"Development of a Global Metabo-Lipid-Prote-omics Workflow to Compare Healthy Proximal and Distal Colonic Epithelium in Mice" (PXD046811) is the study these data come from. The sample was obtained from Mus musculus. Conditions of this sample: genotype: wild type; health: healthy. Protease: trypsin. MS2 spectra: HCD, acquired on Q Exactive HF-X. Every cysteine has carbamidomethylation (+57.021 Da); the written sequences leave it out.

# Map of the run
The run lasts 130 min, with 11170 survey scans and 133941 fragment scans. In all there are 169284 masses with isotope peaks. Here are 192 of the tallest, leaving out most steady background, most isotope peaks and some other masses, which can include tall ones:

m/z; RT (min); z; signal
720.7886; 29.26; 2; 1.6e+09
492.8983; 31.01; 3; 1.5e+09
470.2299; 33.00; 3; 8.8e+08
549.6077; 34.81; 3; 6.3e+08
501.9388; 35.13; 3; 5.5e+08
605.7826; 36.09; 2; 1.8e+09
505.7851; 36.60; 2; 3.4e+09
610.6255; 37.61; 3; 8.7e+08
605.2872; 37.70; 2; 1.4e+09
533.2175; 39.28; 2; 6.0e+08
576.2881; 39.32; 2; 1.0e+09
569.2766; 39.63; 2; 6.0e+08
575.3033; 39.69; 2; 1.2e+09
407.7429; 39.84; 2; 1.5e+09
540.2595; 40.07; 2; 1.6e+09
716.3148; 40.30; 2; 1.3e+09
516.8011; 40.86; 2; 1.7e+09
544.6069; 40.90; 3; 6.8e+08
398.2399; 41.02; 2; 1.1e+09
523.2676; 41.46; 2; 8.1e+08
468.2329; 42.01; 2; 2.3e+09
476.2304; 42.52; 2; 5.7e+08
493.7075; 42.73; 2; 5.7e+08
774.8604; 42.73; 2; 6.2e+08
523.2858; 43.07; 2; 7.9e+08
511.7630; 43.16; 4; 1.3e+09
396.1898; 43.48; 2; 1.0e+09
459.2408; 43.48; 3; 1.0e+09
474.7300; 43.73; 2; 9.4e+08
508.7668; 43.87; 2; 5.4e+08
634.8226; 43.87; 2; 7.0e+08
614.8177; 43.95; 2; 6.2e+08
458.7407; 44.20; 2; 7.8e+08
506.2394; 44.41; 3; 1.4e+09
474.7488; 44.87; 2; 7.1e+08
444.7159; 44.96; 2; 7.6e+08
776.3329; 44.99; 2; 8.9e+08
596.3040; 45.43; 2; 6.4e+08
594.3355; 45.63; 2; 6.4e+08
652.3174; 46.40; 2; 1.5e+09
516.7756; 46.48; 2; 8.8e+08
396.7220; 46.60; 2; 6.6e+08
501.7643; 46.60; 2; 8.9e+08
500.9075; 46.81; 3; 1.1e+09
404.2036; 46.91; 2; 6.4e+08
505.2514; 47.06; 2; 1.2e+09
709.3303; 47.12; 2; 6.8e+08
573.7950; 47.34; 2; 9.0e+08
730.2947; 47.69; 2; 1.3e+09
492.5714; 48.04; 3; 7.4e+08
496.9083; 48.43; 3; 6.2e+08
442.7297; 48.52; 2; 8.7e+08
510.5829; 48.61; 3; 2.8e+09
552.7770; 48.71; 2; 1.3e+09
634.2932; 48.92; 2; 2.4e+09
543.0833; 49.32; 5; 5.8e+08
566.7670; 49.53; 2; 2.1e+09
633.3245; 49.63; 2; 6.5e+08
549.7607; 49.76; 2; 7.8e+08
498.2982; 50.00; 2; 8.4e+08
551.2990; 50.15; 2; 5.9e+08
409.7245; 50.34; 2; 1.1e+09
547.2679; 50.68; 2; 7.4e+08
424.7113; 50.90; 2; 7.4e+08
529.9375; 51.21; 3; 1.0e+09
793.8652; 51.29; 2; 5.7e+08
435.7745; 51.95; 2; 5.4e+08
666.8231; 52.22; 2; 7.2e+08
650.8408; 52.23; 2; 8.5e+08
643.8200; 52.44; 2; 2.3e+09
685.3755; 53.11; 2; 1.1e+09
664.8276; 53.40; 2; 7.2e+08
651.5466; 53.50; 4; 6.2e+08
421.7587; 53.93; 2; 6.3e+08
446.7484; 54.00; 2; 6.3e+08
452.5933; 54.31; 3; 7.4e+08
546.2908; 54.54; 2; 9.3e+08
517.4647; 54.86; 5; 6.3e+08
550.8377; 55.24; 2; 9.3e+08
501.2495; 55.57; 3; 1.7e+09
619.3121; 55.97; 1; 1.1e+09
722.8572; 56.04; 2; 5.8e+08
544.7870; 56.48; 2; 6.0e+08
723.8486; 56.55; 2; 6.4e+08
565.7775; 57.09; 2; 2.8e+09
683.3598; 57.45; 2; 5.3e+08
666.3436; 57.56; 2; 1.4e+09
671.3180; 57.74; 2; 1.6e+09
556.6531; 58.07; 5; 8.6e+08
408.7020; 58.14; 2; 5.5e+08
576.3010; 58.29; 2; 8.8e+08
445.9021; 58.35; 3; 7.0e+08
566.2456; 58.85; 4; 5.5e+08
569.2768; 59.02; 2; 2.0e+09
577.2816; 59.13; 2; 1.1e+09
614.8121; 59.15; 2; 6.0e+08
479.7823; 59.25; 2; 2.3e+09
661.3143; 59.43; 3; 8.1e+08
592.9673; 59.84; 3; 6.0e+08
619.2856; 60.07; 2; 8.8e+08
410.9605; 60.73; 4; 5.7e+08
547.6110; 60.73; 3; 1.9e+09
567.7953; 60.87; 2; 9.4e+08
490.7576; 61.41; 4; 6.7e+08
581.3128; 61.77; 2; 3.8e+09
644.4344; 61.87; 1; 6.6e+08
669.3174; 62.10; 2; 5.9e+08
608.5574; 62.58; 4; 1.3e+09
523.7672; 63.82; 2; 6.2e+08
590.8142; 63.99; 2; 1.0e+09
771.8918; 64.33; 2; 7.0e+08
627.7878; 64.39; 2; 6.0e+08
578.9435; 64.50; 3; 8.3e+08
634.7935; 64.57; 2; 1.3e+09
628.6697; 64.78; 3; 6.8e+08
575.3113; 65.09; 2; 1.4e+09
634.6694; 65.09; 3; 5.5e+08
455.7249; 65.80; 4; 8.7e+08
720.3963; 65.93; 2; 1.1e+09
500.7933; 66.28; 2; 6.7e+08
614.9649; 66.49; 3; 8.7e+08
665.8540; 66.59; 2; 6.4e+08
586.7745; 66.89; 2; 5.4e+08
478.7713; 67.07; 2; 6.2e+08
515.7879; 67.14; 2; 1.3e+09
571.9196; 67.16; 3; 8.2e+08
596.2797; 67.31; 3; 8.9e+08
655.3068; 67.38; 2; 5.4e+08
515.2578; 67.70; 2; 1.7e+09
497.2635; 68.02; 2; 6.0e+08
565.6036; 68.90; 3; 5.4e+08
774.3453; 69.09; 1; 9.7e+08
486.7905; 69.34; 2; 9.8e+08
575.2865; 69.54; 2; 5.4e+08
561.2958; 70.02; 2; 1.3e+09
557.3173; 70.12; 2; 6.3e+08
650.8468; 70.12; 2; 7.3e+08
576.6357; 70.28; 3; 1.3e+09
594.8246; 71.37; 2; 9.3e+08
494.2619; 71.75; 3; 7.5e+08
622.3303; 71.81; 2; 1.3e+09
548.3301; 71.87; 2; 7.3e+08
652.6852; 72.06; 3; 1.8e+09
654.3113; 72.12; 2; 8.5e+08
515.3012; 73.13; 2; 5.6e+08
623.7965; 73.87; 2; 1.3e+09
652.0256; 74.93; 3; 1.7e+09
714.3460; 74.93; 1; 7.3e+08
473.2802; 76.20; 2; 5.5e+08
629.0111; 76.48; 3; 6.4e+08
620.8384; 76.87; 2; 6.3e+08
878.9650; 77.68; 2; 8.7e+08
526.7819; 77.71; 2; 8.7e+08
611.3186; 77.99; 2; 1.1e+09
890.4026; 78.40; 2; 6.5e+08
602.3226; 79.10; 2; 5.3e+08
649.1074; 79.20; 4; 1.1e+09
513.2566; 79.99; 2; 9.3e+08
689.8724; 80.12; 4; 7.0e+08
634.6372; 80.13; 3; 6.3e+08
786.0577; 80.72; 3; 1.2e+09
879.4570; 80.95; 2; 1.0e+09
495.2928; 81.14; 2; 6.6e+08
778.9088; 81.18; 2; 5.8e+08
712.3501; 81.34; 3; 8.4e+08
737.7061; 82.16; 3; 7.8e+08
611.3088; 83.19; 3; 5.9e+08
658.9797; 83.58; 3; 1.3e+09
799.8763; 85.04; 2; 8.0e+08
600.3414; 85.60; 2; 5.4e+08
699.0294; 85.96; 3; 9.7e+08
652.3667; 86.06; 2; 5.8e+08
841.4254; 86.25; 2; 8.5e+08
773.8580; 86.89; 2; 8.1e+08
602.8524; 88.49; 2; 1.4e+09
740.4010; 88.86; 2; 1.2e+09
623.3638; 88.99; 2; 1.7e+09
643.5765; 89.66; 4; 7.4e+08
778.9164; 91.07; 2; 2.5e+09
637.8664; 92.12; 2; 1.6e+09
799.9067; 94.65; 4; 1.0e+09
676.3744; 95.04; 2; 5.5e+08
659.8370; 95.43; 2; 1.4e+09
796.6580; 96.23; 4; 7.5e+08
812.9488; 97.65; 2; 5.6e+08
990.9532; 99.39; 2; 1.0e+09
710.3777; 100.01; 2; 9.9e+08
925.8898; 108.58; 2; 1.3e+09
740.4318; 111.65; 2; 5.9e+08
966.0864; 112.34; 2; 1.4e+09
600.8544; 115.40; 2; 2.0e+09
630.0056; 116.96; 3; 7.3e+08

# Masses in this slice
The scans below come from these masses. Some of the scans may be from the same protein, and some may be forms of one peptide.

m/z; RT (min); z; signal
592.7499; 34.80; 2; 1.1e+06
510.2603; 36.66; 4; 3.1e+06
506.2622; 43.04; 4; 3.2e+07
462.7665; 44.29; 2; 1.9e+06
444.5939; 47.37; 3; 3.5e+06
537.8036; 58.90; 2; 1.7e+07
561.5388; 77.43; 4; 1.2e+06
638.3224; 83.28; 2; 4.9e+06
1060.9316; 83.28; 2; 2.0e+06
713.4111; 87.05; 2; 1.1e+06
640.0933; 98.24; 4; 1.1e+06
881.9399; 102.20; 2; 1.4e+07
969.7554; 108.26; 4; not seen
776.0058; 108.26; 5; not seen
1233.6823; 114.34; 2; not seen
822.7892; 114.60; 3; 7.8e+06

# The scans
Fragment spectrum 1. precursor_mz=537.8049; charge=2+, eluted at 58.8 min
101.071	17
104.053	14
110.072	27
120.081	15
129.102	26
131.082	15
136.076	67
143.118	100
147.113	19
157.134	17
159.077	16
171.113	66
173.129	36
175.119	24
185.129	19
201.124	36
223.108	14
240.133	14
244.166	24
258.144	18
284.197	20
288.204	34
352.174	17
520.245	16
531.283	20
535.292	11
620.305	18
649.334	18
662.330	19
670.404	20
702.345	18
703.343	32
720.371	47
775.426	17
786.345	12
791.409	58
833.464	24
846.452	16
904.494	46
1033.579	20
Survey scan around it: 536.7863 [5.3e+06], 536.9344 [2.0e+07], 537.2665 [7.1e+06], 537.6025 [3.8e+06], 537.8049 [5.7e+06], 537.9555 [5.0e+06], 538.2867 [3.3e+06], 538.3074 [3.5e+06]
Explained peaks: y1 (147.113) | y5 (535.292) | y6 (649.334) | y7 (720.371) | y8 (791.409) | y9 (904.494) | b2 (171.113) | b3 (284.197) | y1-18 (129.102) | y7-17 (703.343) | y7-17(2+) (352.174) | a2 (143.118) | internal LA-28 (157.134) | internal LA (185.129) | imm M (104.053)
Top hit: AVLAANGSMLK [99%]
Source protein: 3 beta-hydroxysteroid dehydrogenase/Delta 5-->4-isomerase type 3 (Hsd3b3, P26150) (or a close relative)

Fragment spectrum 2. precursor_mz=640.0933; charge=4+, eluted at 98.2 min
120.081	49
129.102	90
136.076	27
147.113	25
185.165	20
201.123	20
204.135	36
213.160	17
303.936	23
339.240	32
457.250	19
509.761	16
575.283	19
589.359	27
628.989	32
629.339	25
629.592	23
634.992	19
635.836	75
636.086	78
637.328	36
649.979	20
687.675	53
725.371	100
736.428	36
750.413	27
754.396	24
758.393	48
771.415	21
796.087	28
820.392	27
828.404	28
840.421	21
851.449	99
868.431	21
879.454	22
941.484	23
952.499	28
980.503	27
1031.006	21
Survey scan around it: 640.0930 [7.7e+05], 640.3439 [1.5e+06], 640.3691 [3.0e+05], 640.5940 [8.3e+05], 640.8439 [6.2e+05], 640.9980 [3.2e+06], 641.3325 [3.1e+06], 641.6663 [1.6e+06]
Explained peaks: no ion series assigned
Top hit: no reliable match

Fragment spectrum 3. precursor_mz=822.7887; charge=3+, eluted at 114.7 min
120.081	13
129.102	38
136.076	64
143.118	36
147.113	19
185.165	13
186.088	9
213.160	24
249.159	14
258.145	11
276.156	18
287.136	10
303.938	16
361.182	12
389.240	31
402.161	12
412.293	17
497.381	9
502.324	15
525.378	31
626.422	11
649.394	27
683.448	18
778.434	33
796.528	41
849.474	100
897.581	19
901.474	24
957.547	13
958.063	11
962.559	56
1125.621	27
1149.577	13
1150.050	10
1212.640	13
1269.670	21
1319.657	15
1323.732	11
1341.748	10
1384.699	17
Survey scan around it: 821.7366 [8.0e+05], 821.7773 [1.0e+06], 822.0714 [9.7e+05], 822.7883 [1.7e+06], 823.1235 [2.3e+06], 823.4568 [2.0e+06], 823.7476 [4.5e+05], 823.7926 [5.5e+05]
Explained peaks: y1 (147.113) | y2 (276.156) | y3 (389.240) | y4 (502.324) | y5 (649.394) | y6 (778.434) | y7 (849.474) | y8 (962.559) | y9 (1125.621) | y10 (1212.640) | y11 (1269.670) | y12 (1384.699) | b4 (412.293) | b5 (525.378) | b6 (626.422) | b7 (683.448) | b8 (796.528) | b9 (897.581) | b14 (1341.748) | y1-18 (129.102) | y2-18 (258.145) | b14-18 (1323.732) | a5 (497.381) | internal GQ (186.088) | internal TGQ (287.136) | internal TGQD (402.161) | imm F (120.081) | imm Y (136.076)
Top hit: KVALITGITGQDGSYLAEFLLEK [99%]
Source protein: GDP-mannose 4,6 dehydratase (Gmds, Q8K0C9)

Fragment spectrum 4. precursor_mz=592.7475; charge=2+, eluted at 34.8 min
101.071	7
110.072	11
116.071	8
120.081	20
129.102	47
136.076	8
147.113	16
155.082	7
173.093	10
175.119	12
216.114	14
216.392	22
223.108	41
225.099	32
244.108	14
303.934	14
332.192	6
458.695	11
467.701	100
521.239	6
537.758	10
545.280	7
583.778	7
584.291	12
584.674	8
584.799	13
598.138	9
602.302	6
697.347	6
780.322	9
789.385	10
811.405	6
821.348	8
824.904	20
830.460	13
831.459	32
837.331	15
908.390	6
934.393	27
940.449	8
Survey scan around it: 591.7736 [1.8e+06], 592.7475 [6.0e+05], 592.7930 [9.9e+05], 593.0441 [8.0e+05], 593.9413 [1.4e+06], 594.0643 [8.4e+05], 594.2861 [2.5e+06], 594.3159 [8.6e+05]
Explained peaks: y1 (147.113) | y5 (521.239) | y8 (780.322) | y10 (934.393) | y10(2+) (467.701) | y1-18 (129.102) | y10-18(2+) (458.695) | a2 (223.108) | imm Y (136.076)
Top hit: SYPGSGDGEMGK [90%]
Source protein: GDP-mannose 4,6 dehydratase (Gmds, Q8K0C9)

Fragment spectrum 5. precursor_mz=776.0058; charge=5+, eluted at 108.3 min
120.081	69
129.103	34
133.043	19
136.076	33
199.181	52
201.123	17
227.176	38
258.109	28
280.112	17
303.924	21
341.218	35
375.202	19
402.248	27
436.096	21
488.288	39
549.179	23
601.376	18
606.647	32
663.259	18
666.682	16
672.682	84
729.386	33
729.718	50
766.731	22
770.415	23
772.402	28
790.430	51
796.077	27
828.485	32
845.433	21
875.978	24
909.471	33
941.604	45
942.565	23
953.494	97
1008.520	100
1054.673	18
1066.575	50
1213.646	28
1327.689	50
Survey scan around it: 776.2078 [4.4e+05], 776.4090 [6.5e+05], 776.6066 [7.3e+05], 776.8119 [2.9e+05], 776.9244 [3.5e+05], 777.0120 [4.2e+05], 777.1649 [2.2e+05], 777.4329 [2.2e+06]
Explained peaks: y16(2+) (909.471) | y16(3+) (606.647) | y18(2+) (1008.520) | y18(3+) (672.682) | y20(3+) (729.386) | y21(3+) (772.402) | y22(3+) (796.077) | b2 (201.123) | b8 (828.485) | internal AEG (258.109) | imm F (120.081) | imm C(cam) (133.043) | y20(3+) M+1 (729.718)
Top hit: TVLKGDTLLLECFAEGLPTPHIQWSKPGSELPEGR [60%]; else something unlisted [40%]
Source protein: Neural cell adhesion molecule L1-like protein (Chl1, P70232), if the peptide is right

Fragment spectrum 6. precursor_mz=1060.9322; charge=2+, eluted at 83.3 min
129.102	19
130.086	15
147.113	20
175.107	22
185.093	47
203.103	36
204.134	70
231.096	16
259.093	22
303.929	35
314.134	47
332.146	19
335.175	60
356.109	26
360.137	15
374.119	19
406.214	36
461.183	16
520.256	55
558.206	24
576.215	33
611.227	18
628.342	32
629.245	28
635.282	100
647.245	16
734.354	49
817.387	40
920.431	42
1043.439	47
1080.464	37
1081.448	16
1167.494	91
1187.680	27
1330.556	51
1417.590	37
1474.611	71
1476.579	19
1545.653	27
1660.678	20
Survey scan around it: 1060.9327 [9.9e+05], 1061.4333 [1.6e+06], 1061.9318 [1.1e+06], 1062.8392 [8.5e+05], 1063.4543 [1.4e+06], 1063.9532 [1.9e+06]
Explained peaks: y1 (147.113) | y2 (204.134) | y3 (335.175) | y4 (406.214) | y5 (520.256) | y6 (635.282) | y7 (734.354) | y8 (920.431) | y9 (1080.464) | y10 (1167.494) | y11 (1330.556) | y12 (1417.590) | y13 (1474.611) | y14 (1545.653) | y15 (1660.678) | b2 (203.103) | b3 (332.146) | b4 (461.183) | b5 (576.215) | y1-18 (129.102) | y1-17 (130.086) | b2-18 (185.093) | b3-18 (314.134) | b5-18 (558.206) | b6-18 (629.245) | a2 (175.107) | internal TE (231.096) | internal EE (259.093) | internal EED-18 (356.109) | internal EED (374.119)
Top hit: TTEEDAGSYSCWVDNAMGK [99%]
Source protein: Neural cell adhesion molecule L1-like protein (Chl1, P70232)

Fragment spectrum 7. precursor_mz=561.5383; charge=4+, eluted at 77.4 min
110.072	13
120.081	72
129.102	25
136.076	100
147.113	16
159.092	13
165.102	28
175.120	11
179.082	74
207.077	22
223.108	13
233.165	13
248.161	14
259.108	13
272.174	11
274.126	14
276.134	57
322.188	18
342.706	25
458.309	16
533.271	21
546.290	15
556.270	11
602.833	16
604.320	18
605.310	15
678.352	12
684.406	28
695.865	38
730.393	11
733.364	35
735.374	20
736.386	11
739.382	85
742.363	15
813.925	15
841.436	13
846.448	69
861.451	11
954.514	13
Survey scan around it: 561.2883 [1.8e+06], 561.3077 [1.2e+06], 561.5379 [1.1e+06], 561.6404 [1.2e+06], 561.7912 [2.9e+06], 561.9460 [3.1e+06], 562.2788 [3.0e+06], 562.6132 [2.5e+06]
Explained peaks: y1 (147.113) | y2 (248.161) | y11(2+) (678.352) | y14(2+) (813.925) | b14(3+) (556.270) | y1-18 (129.102) | y15-18(2+) (861.451) | y16-18(2+) (954.514) | imm H (110.072) | imm W (159.092)
Top hit: TSEWIGTLVEQHRETLDTK [90%]
Source protein: 3 beta-hydroxysteroid dehydrogenase/Delta 5-->4-isomerase type 3 (Hsd3b3, P26150) (or a close relative)

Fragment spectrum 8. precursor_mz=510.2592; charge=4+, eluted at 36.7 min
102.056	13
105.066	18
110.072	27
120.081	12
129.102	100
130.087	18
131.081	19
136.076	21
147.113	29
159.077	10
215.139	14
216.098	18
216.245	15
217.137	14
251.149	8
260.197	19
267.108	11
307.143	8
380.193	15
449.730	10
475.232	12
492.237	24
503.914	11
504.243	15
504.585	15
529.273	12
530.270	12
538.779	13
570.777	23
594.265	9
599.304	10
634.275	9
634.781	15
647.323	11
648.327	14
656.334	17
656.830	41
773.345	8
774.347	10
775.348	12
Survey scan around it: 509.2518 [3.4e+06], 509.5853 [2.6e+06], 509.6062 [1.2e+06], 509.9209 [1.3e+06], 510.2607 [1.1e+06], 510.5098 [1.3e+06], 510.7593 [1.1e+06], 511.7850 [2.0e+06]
Explained peaks: y1 (147.113) | y10(2+) (570.777) | y15(3+) (599.304) | y15(4+) (449.730) | b3 (380.193) | b5 (656.334) | y1-18 (129.102) | y1-17 (130.087) | y10-64(2+) (538.779) | a2 (215.139) | imm E (102.056) | imm H (110.072) | imm Y (136.076)
Top hit: IEHLYKNPQAHIEGNM[Oxidation]K [90%]
Source protein: GDP-mannose 4,6 dehydratase (Gmds, Q8K0C9)

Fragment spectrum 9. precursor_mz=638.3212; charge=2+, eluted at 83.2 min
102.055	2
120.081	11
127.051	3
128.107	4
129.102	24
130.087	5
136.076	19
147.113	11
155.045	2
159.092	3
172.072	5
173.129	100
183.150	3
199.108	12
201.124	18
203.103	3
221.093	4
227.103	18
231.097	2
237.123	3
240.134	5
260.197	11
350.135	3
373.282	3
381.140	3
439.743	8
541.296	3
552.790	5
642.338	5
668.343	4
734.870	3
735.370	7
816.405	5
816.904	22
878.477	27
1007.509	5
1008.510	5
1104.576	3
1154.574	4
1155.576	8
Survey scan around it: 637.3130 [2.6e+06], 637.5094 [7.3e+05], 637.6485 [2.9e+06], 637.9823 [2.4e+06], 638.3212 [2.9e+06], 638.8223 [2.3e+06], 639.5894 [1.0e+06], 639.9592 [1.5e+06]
Explained peaks: y1 (147.113) | y5 (668.343) | y7 (878.477) | y7(2+) (439.743) | y9 (1104.576) | y9(2+) (552.790) | b2 (172.072) | y1-18 (129.102) | y1-17 (130.087) | b2-17 (155.045) | b4-17 (381.140) | imm E (102.055) | imm F (120.081) | imm W (159.092)
Top hit: GNPEPIFSWTK [99%]
Source protein: Neural cell adhesion molecule L1-like protein (Chl1, P70232)

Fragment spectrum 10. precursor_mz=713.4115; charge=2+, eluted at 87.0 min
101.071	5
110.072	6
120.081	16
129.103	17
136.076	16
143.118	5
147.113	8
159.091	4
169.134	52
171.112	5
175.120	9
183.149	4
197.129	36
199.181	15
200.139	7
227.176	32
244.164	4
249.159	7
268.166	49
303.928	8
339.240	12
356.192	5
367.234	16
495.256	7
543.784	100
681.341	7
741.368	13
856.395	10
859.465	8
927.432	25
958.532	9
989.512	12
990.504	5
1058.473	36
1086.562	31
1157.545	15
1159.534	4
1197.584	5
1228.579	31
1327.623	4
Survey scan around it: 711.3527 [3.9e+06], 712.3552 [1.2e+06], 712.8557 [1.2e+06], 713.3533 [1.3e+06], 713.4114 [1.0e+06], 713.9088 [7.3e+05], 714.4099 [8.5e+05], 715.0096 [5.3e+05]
Explained peaks: y1 (147.113) | y10 (989.512) | y10(2+) (495.256) | y11 (1086.562) | y11(2+) (543.784) | b2 (227.176) | y1-18 (129.103) | y2-18 (200.139) | a2 (199.181) | imm Q (101.071)
Top hit: LLLPPAQMGSLSAK [90%]
Source protein: Neural cell adhesion molecule L1-like protein (Chl1, P70232)

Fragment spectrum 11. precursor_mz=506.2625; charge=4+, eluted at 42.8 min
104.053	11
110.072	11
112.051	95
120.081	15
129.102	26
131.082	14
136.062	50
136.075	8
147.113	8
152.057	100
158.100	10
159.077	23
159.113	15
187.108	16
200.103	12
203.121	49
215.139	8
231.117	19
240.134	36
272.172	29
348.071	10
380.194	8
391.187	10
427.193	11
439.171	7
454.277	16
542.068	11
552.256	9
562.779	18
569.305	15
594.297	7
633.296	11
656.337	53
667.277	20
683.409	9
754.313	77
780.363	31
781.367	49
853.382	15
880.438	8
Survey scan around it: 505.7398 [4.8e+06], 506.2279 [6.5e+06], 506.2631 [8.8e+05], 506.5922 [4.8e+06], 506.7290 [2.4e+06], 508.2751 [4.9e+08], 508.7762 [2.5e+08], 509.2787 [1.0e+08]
Against scan 8, the neutral mass is about 15.99 Da lighter. Recurring here: scan 8's b3, b5 and y1. Shifted by that mass, divided by the ion's charge: that scan's y10(2+) to 562.779.
Explained peaks: y1 (147.113) | y10(2+) (562.779) | b3 (380.194) | b5 (656.337) | y1-18 (129.102) | a2 (215.139) | imm M (104.053) | imm H (110.072) | imm Y (136.075)
Top hit: IEHLYKNPQAHIEGNMK [90%]
Source protein: GDP-mannose 4,6 dehydratase (Gmds, Q8K0C9)

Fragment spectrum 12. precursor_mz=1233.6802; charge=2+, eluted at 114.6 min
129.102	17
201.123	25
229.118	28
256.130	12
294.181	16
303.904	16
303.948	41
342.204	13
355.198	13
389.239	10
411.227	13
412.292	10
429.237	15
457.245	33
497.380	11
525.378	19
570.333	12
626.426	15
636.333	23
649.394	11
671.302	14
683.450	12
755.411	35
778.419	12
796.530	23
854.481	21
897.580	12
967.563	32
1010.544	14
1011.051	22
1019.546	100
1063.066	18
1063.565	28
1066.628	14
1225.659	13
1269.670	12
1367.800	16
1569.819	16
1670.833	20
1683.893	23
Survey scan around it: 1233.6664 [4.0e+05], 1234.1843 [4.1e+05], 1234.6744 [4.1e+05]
Same neutral mass as scan 3, at another charge and at about the same time. The peaks in common include that scan's b5, b6, b7, b8, b9, y3, y5 and y11.
Explained peaks: y3 (389.239) | y5 (649.394) | y11 (1269.670) | y15 (1670.833) | b4 (412.292) | b5 (525.378) | b6 (626.426) | b7 (683.450) | b8 (796.530) | b9 (897.580) | y1-18 (129.102) | a5 (497.380)
Top hit: KVALITGITGQDGSYLAEFLLEK [90%]
Source protein: GDP-mannose 4,6 dehydratase (Gmds, Q8K0C9)

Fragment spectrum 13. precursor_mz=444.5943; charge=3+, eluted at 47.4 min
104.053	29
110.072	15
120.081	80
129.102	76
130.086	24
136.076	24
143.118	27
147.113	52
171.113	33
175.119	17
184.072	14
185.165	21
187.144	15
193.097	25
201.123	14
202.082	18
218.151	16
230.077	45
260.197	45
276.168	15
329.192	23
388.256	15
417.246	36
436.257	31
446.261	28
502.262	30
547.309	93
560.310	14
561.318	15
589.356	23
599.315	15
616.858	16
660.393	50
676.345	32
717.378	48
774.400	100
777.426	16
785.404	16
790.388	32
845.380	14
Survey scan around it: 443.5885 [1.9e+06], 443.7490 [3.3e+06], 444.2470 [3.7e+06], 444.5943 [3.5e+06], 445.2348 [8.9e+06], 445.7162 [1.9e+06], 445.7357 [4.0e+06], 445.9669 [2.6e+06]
Explained peaks: y1 (175.119) | y2 (276.168) | y4 (502.262) | y6 (777.426) | y9(2+) (560.310) | y10(2+) (616.858) | a2 (185.165) | imm F (120.081)
Top hit: VLDKVFKPETR [99%]
Source protein: 3 beta-hydroxysteroid dehydrogenase/Delta 5-->4-isomerase type 3 (Hsd3b3, P26150)

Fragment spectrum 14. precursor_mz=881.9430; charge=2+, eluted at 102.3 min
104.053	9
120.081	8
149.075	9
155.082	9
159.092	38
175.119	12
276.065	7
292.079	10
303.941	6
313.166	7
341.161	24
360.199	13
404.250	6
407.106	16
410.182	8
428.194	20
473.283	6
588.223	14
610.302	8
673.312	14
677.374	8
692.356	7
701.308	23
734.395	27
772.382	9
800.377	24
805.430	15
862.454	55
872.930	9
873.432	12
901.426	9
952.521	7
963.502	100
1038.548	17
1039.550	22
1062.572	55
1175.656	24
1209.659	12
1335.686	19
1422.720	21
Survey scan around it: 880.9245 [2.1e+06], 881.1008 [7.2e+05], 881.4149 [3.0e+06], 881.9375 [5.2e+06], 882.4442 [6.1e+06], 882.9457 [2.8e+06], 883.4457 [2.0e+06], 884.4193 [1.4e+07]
Explained peaks: y1 (175.119) | y3 (360.199) | y4 (473.283) | y6 (677.374) | y7 (734.395) | y8 (805.430) | y9 (862.454) | y10 (963.502) | y11 (1062.572) | y12 (1175.656) | y13 (1335.686) | y14 (1422.720) | b2 (155.082) | b3 (341.161) | b4 (428.194) | b5 (588.223) | b6 (701.308) | b7 (800.377) | b8 (901.426) | b4-18 (410.182) | a3 (313.166) | a6 (673.312) | a7 (772.382) | precursor-18(2+) (872.930) | precursor-17(2+) (873.432) | imm F (120.081) | imm W (159.092)
Top hit: PGWSCLVTGAGGFLGQR [99%]
Source protein: 3 beta-hydroxysteroid dehydrogenase/Delta 5-->4-isomerase type 3 (Hsd3b3, P26150) (or a close relative)

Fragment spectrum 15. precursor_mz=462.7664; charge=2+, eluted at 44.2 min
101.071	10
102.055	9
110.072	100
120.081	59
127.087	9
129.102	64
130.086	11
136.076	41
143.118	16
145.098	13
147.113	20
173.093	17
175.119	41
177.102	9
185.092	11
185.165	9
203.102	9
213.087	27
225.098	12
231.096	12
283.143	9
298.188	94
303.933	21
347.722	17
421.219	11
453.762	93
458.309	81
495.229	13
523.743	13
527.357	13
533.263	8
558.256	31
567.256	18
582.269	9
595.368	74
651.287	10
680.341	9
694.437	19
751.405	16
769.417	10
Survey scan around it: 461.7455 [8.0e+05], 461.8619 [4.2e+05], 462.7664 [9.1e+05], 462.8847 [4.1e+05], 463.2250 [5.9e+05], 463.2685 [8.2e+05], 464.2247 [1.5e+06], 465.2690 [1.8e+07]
Explained peaks: y1 (175.119) | y4 (458.309) | y5 (595.368) | y5(2+) (298.188) | y6 (694.437) | y6(2+) (347.722) | b2 (231.096) | b2-18 (213.087) | a1 (102.055) | a2 (203.102) | precursor-18(2+) (453.762) | imm H (110.072)
Top hit: ETVHGLLR [99%]
Source protein: Neural cell adhesion molecule L1-like protein (Chl1, P70232)

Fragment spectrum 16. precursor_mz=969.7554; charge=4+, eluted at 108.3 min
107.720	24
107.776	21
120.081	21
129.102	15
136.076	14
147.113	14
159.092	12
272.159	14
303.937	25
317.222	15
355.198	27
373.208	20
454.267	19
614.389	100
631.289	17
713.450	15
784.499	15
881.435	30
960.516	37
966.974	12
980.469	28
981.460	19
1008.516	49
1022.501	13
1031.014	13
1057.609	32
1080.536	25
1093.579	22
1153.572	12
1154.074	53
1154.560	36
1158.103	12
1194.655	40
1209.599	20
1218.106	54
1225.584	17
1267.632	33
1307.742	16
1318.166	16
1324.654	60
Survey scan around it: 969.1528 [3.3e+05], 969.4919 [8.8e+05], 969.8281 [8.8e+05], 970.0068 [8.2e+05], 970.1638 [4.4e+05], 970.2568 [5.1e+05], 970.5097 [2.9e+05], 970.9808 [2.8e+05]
Explained peaks: y18(2+) (1008.516) | y20(2+) (1093.579) | y21(2+) (1158.103) | y12-18 (1324.654) | b22-18(2+) (1194.655) | imm F (120.081) | imm W (159.092)
Top hit: TVLKGDTLLLECFAEGLPTPHIQWSKPGSELPEGR [60%]; else something unlisted [40%]
Source protein: Neural cell adhesion molecule L1-like protein (Chl1, P70232), if the peptide is right

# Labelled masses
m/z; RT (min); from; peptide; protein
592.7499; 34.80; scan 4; SYPGSGDGEMGK; Gmds
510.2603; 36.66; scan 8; IEHLYKNPQAHIEGNM[Oxidation]K; Gmds
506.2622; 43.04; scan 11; IEHLYKNPQAHIEGNMK; Gmds
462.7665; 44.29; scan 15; ETVHGLLR; Chl1
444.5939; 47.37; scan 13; VLDKVFKPETR; Hsd3b3
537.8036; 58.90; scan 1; AVLAANGSMLK; Hsd3b3 (or a close relative)
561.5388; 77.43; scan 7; TSEWIGTLVEQHRETLDTK; Hsd3b3 (or a close relative)
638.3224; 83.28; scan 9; GNPEPIFSWTK; Chl1
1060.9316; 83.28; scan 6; TTEEDAGSYSCWVDNAMGK; Chl1
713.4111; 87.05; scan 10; LLLPPAQMGSLSAK; Chl1
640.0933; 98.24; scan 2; not assigned; -
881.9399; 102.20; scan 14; PGWSCLVTGAGGFLGQR; Hsd3b3 (or a close relative)
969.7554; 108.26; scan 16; TVLKGDTLLLECFAEGLPTPHIQWSKPGSELPEGR (uncertain); Chl1, if the peptide is right
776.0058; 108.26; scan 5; TVLKGDTLLLECFAEGLPTPHIQWSKPGSELPEGR (uncertain); Chl1, if the peptide is right
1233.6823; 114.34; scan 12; KVALITGITGQDGSYLAEFLLEK; Gmds
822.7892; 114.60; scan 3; KVALITGITGQDGSYLAEFLLEK; Gmds

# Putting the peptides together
- Scans 1, 7, 13 and 14: 4 peptides of 3 beta-hydroxysteroid dehydrogenase/Delta 5-->4-isomerase type 3 (Hsd3b3, P26150). These scans cover residues 2-18, 34-44, 165-175 and 353-371 of its 373 residues. 3 of the peptides could also come from a close relative.
- Scans 3, 4, 8, 11 and 12: 3 peptides of GDP-mannose 4,6 dehydratase (Gmds, Q8K0C9). These scans cover residues 10-21, 24-46 and 65-81 of its 372 residues.
- Scans 6, 9, 10 and 15: 4 peptides of Neural cell adhesion molecule L1-like protein (Chl1, P70232). These scans cover residues 61-71, 237-250, 484-502 and 836-843 of its 1209 residues. Scans 5 and 16 may belong here too.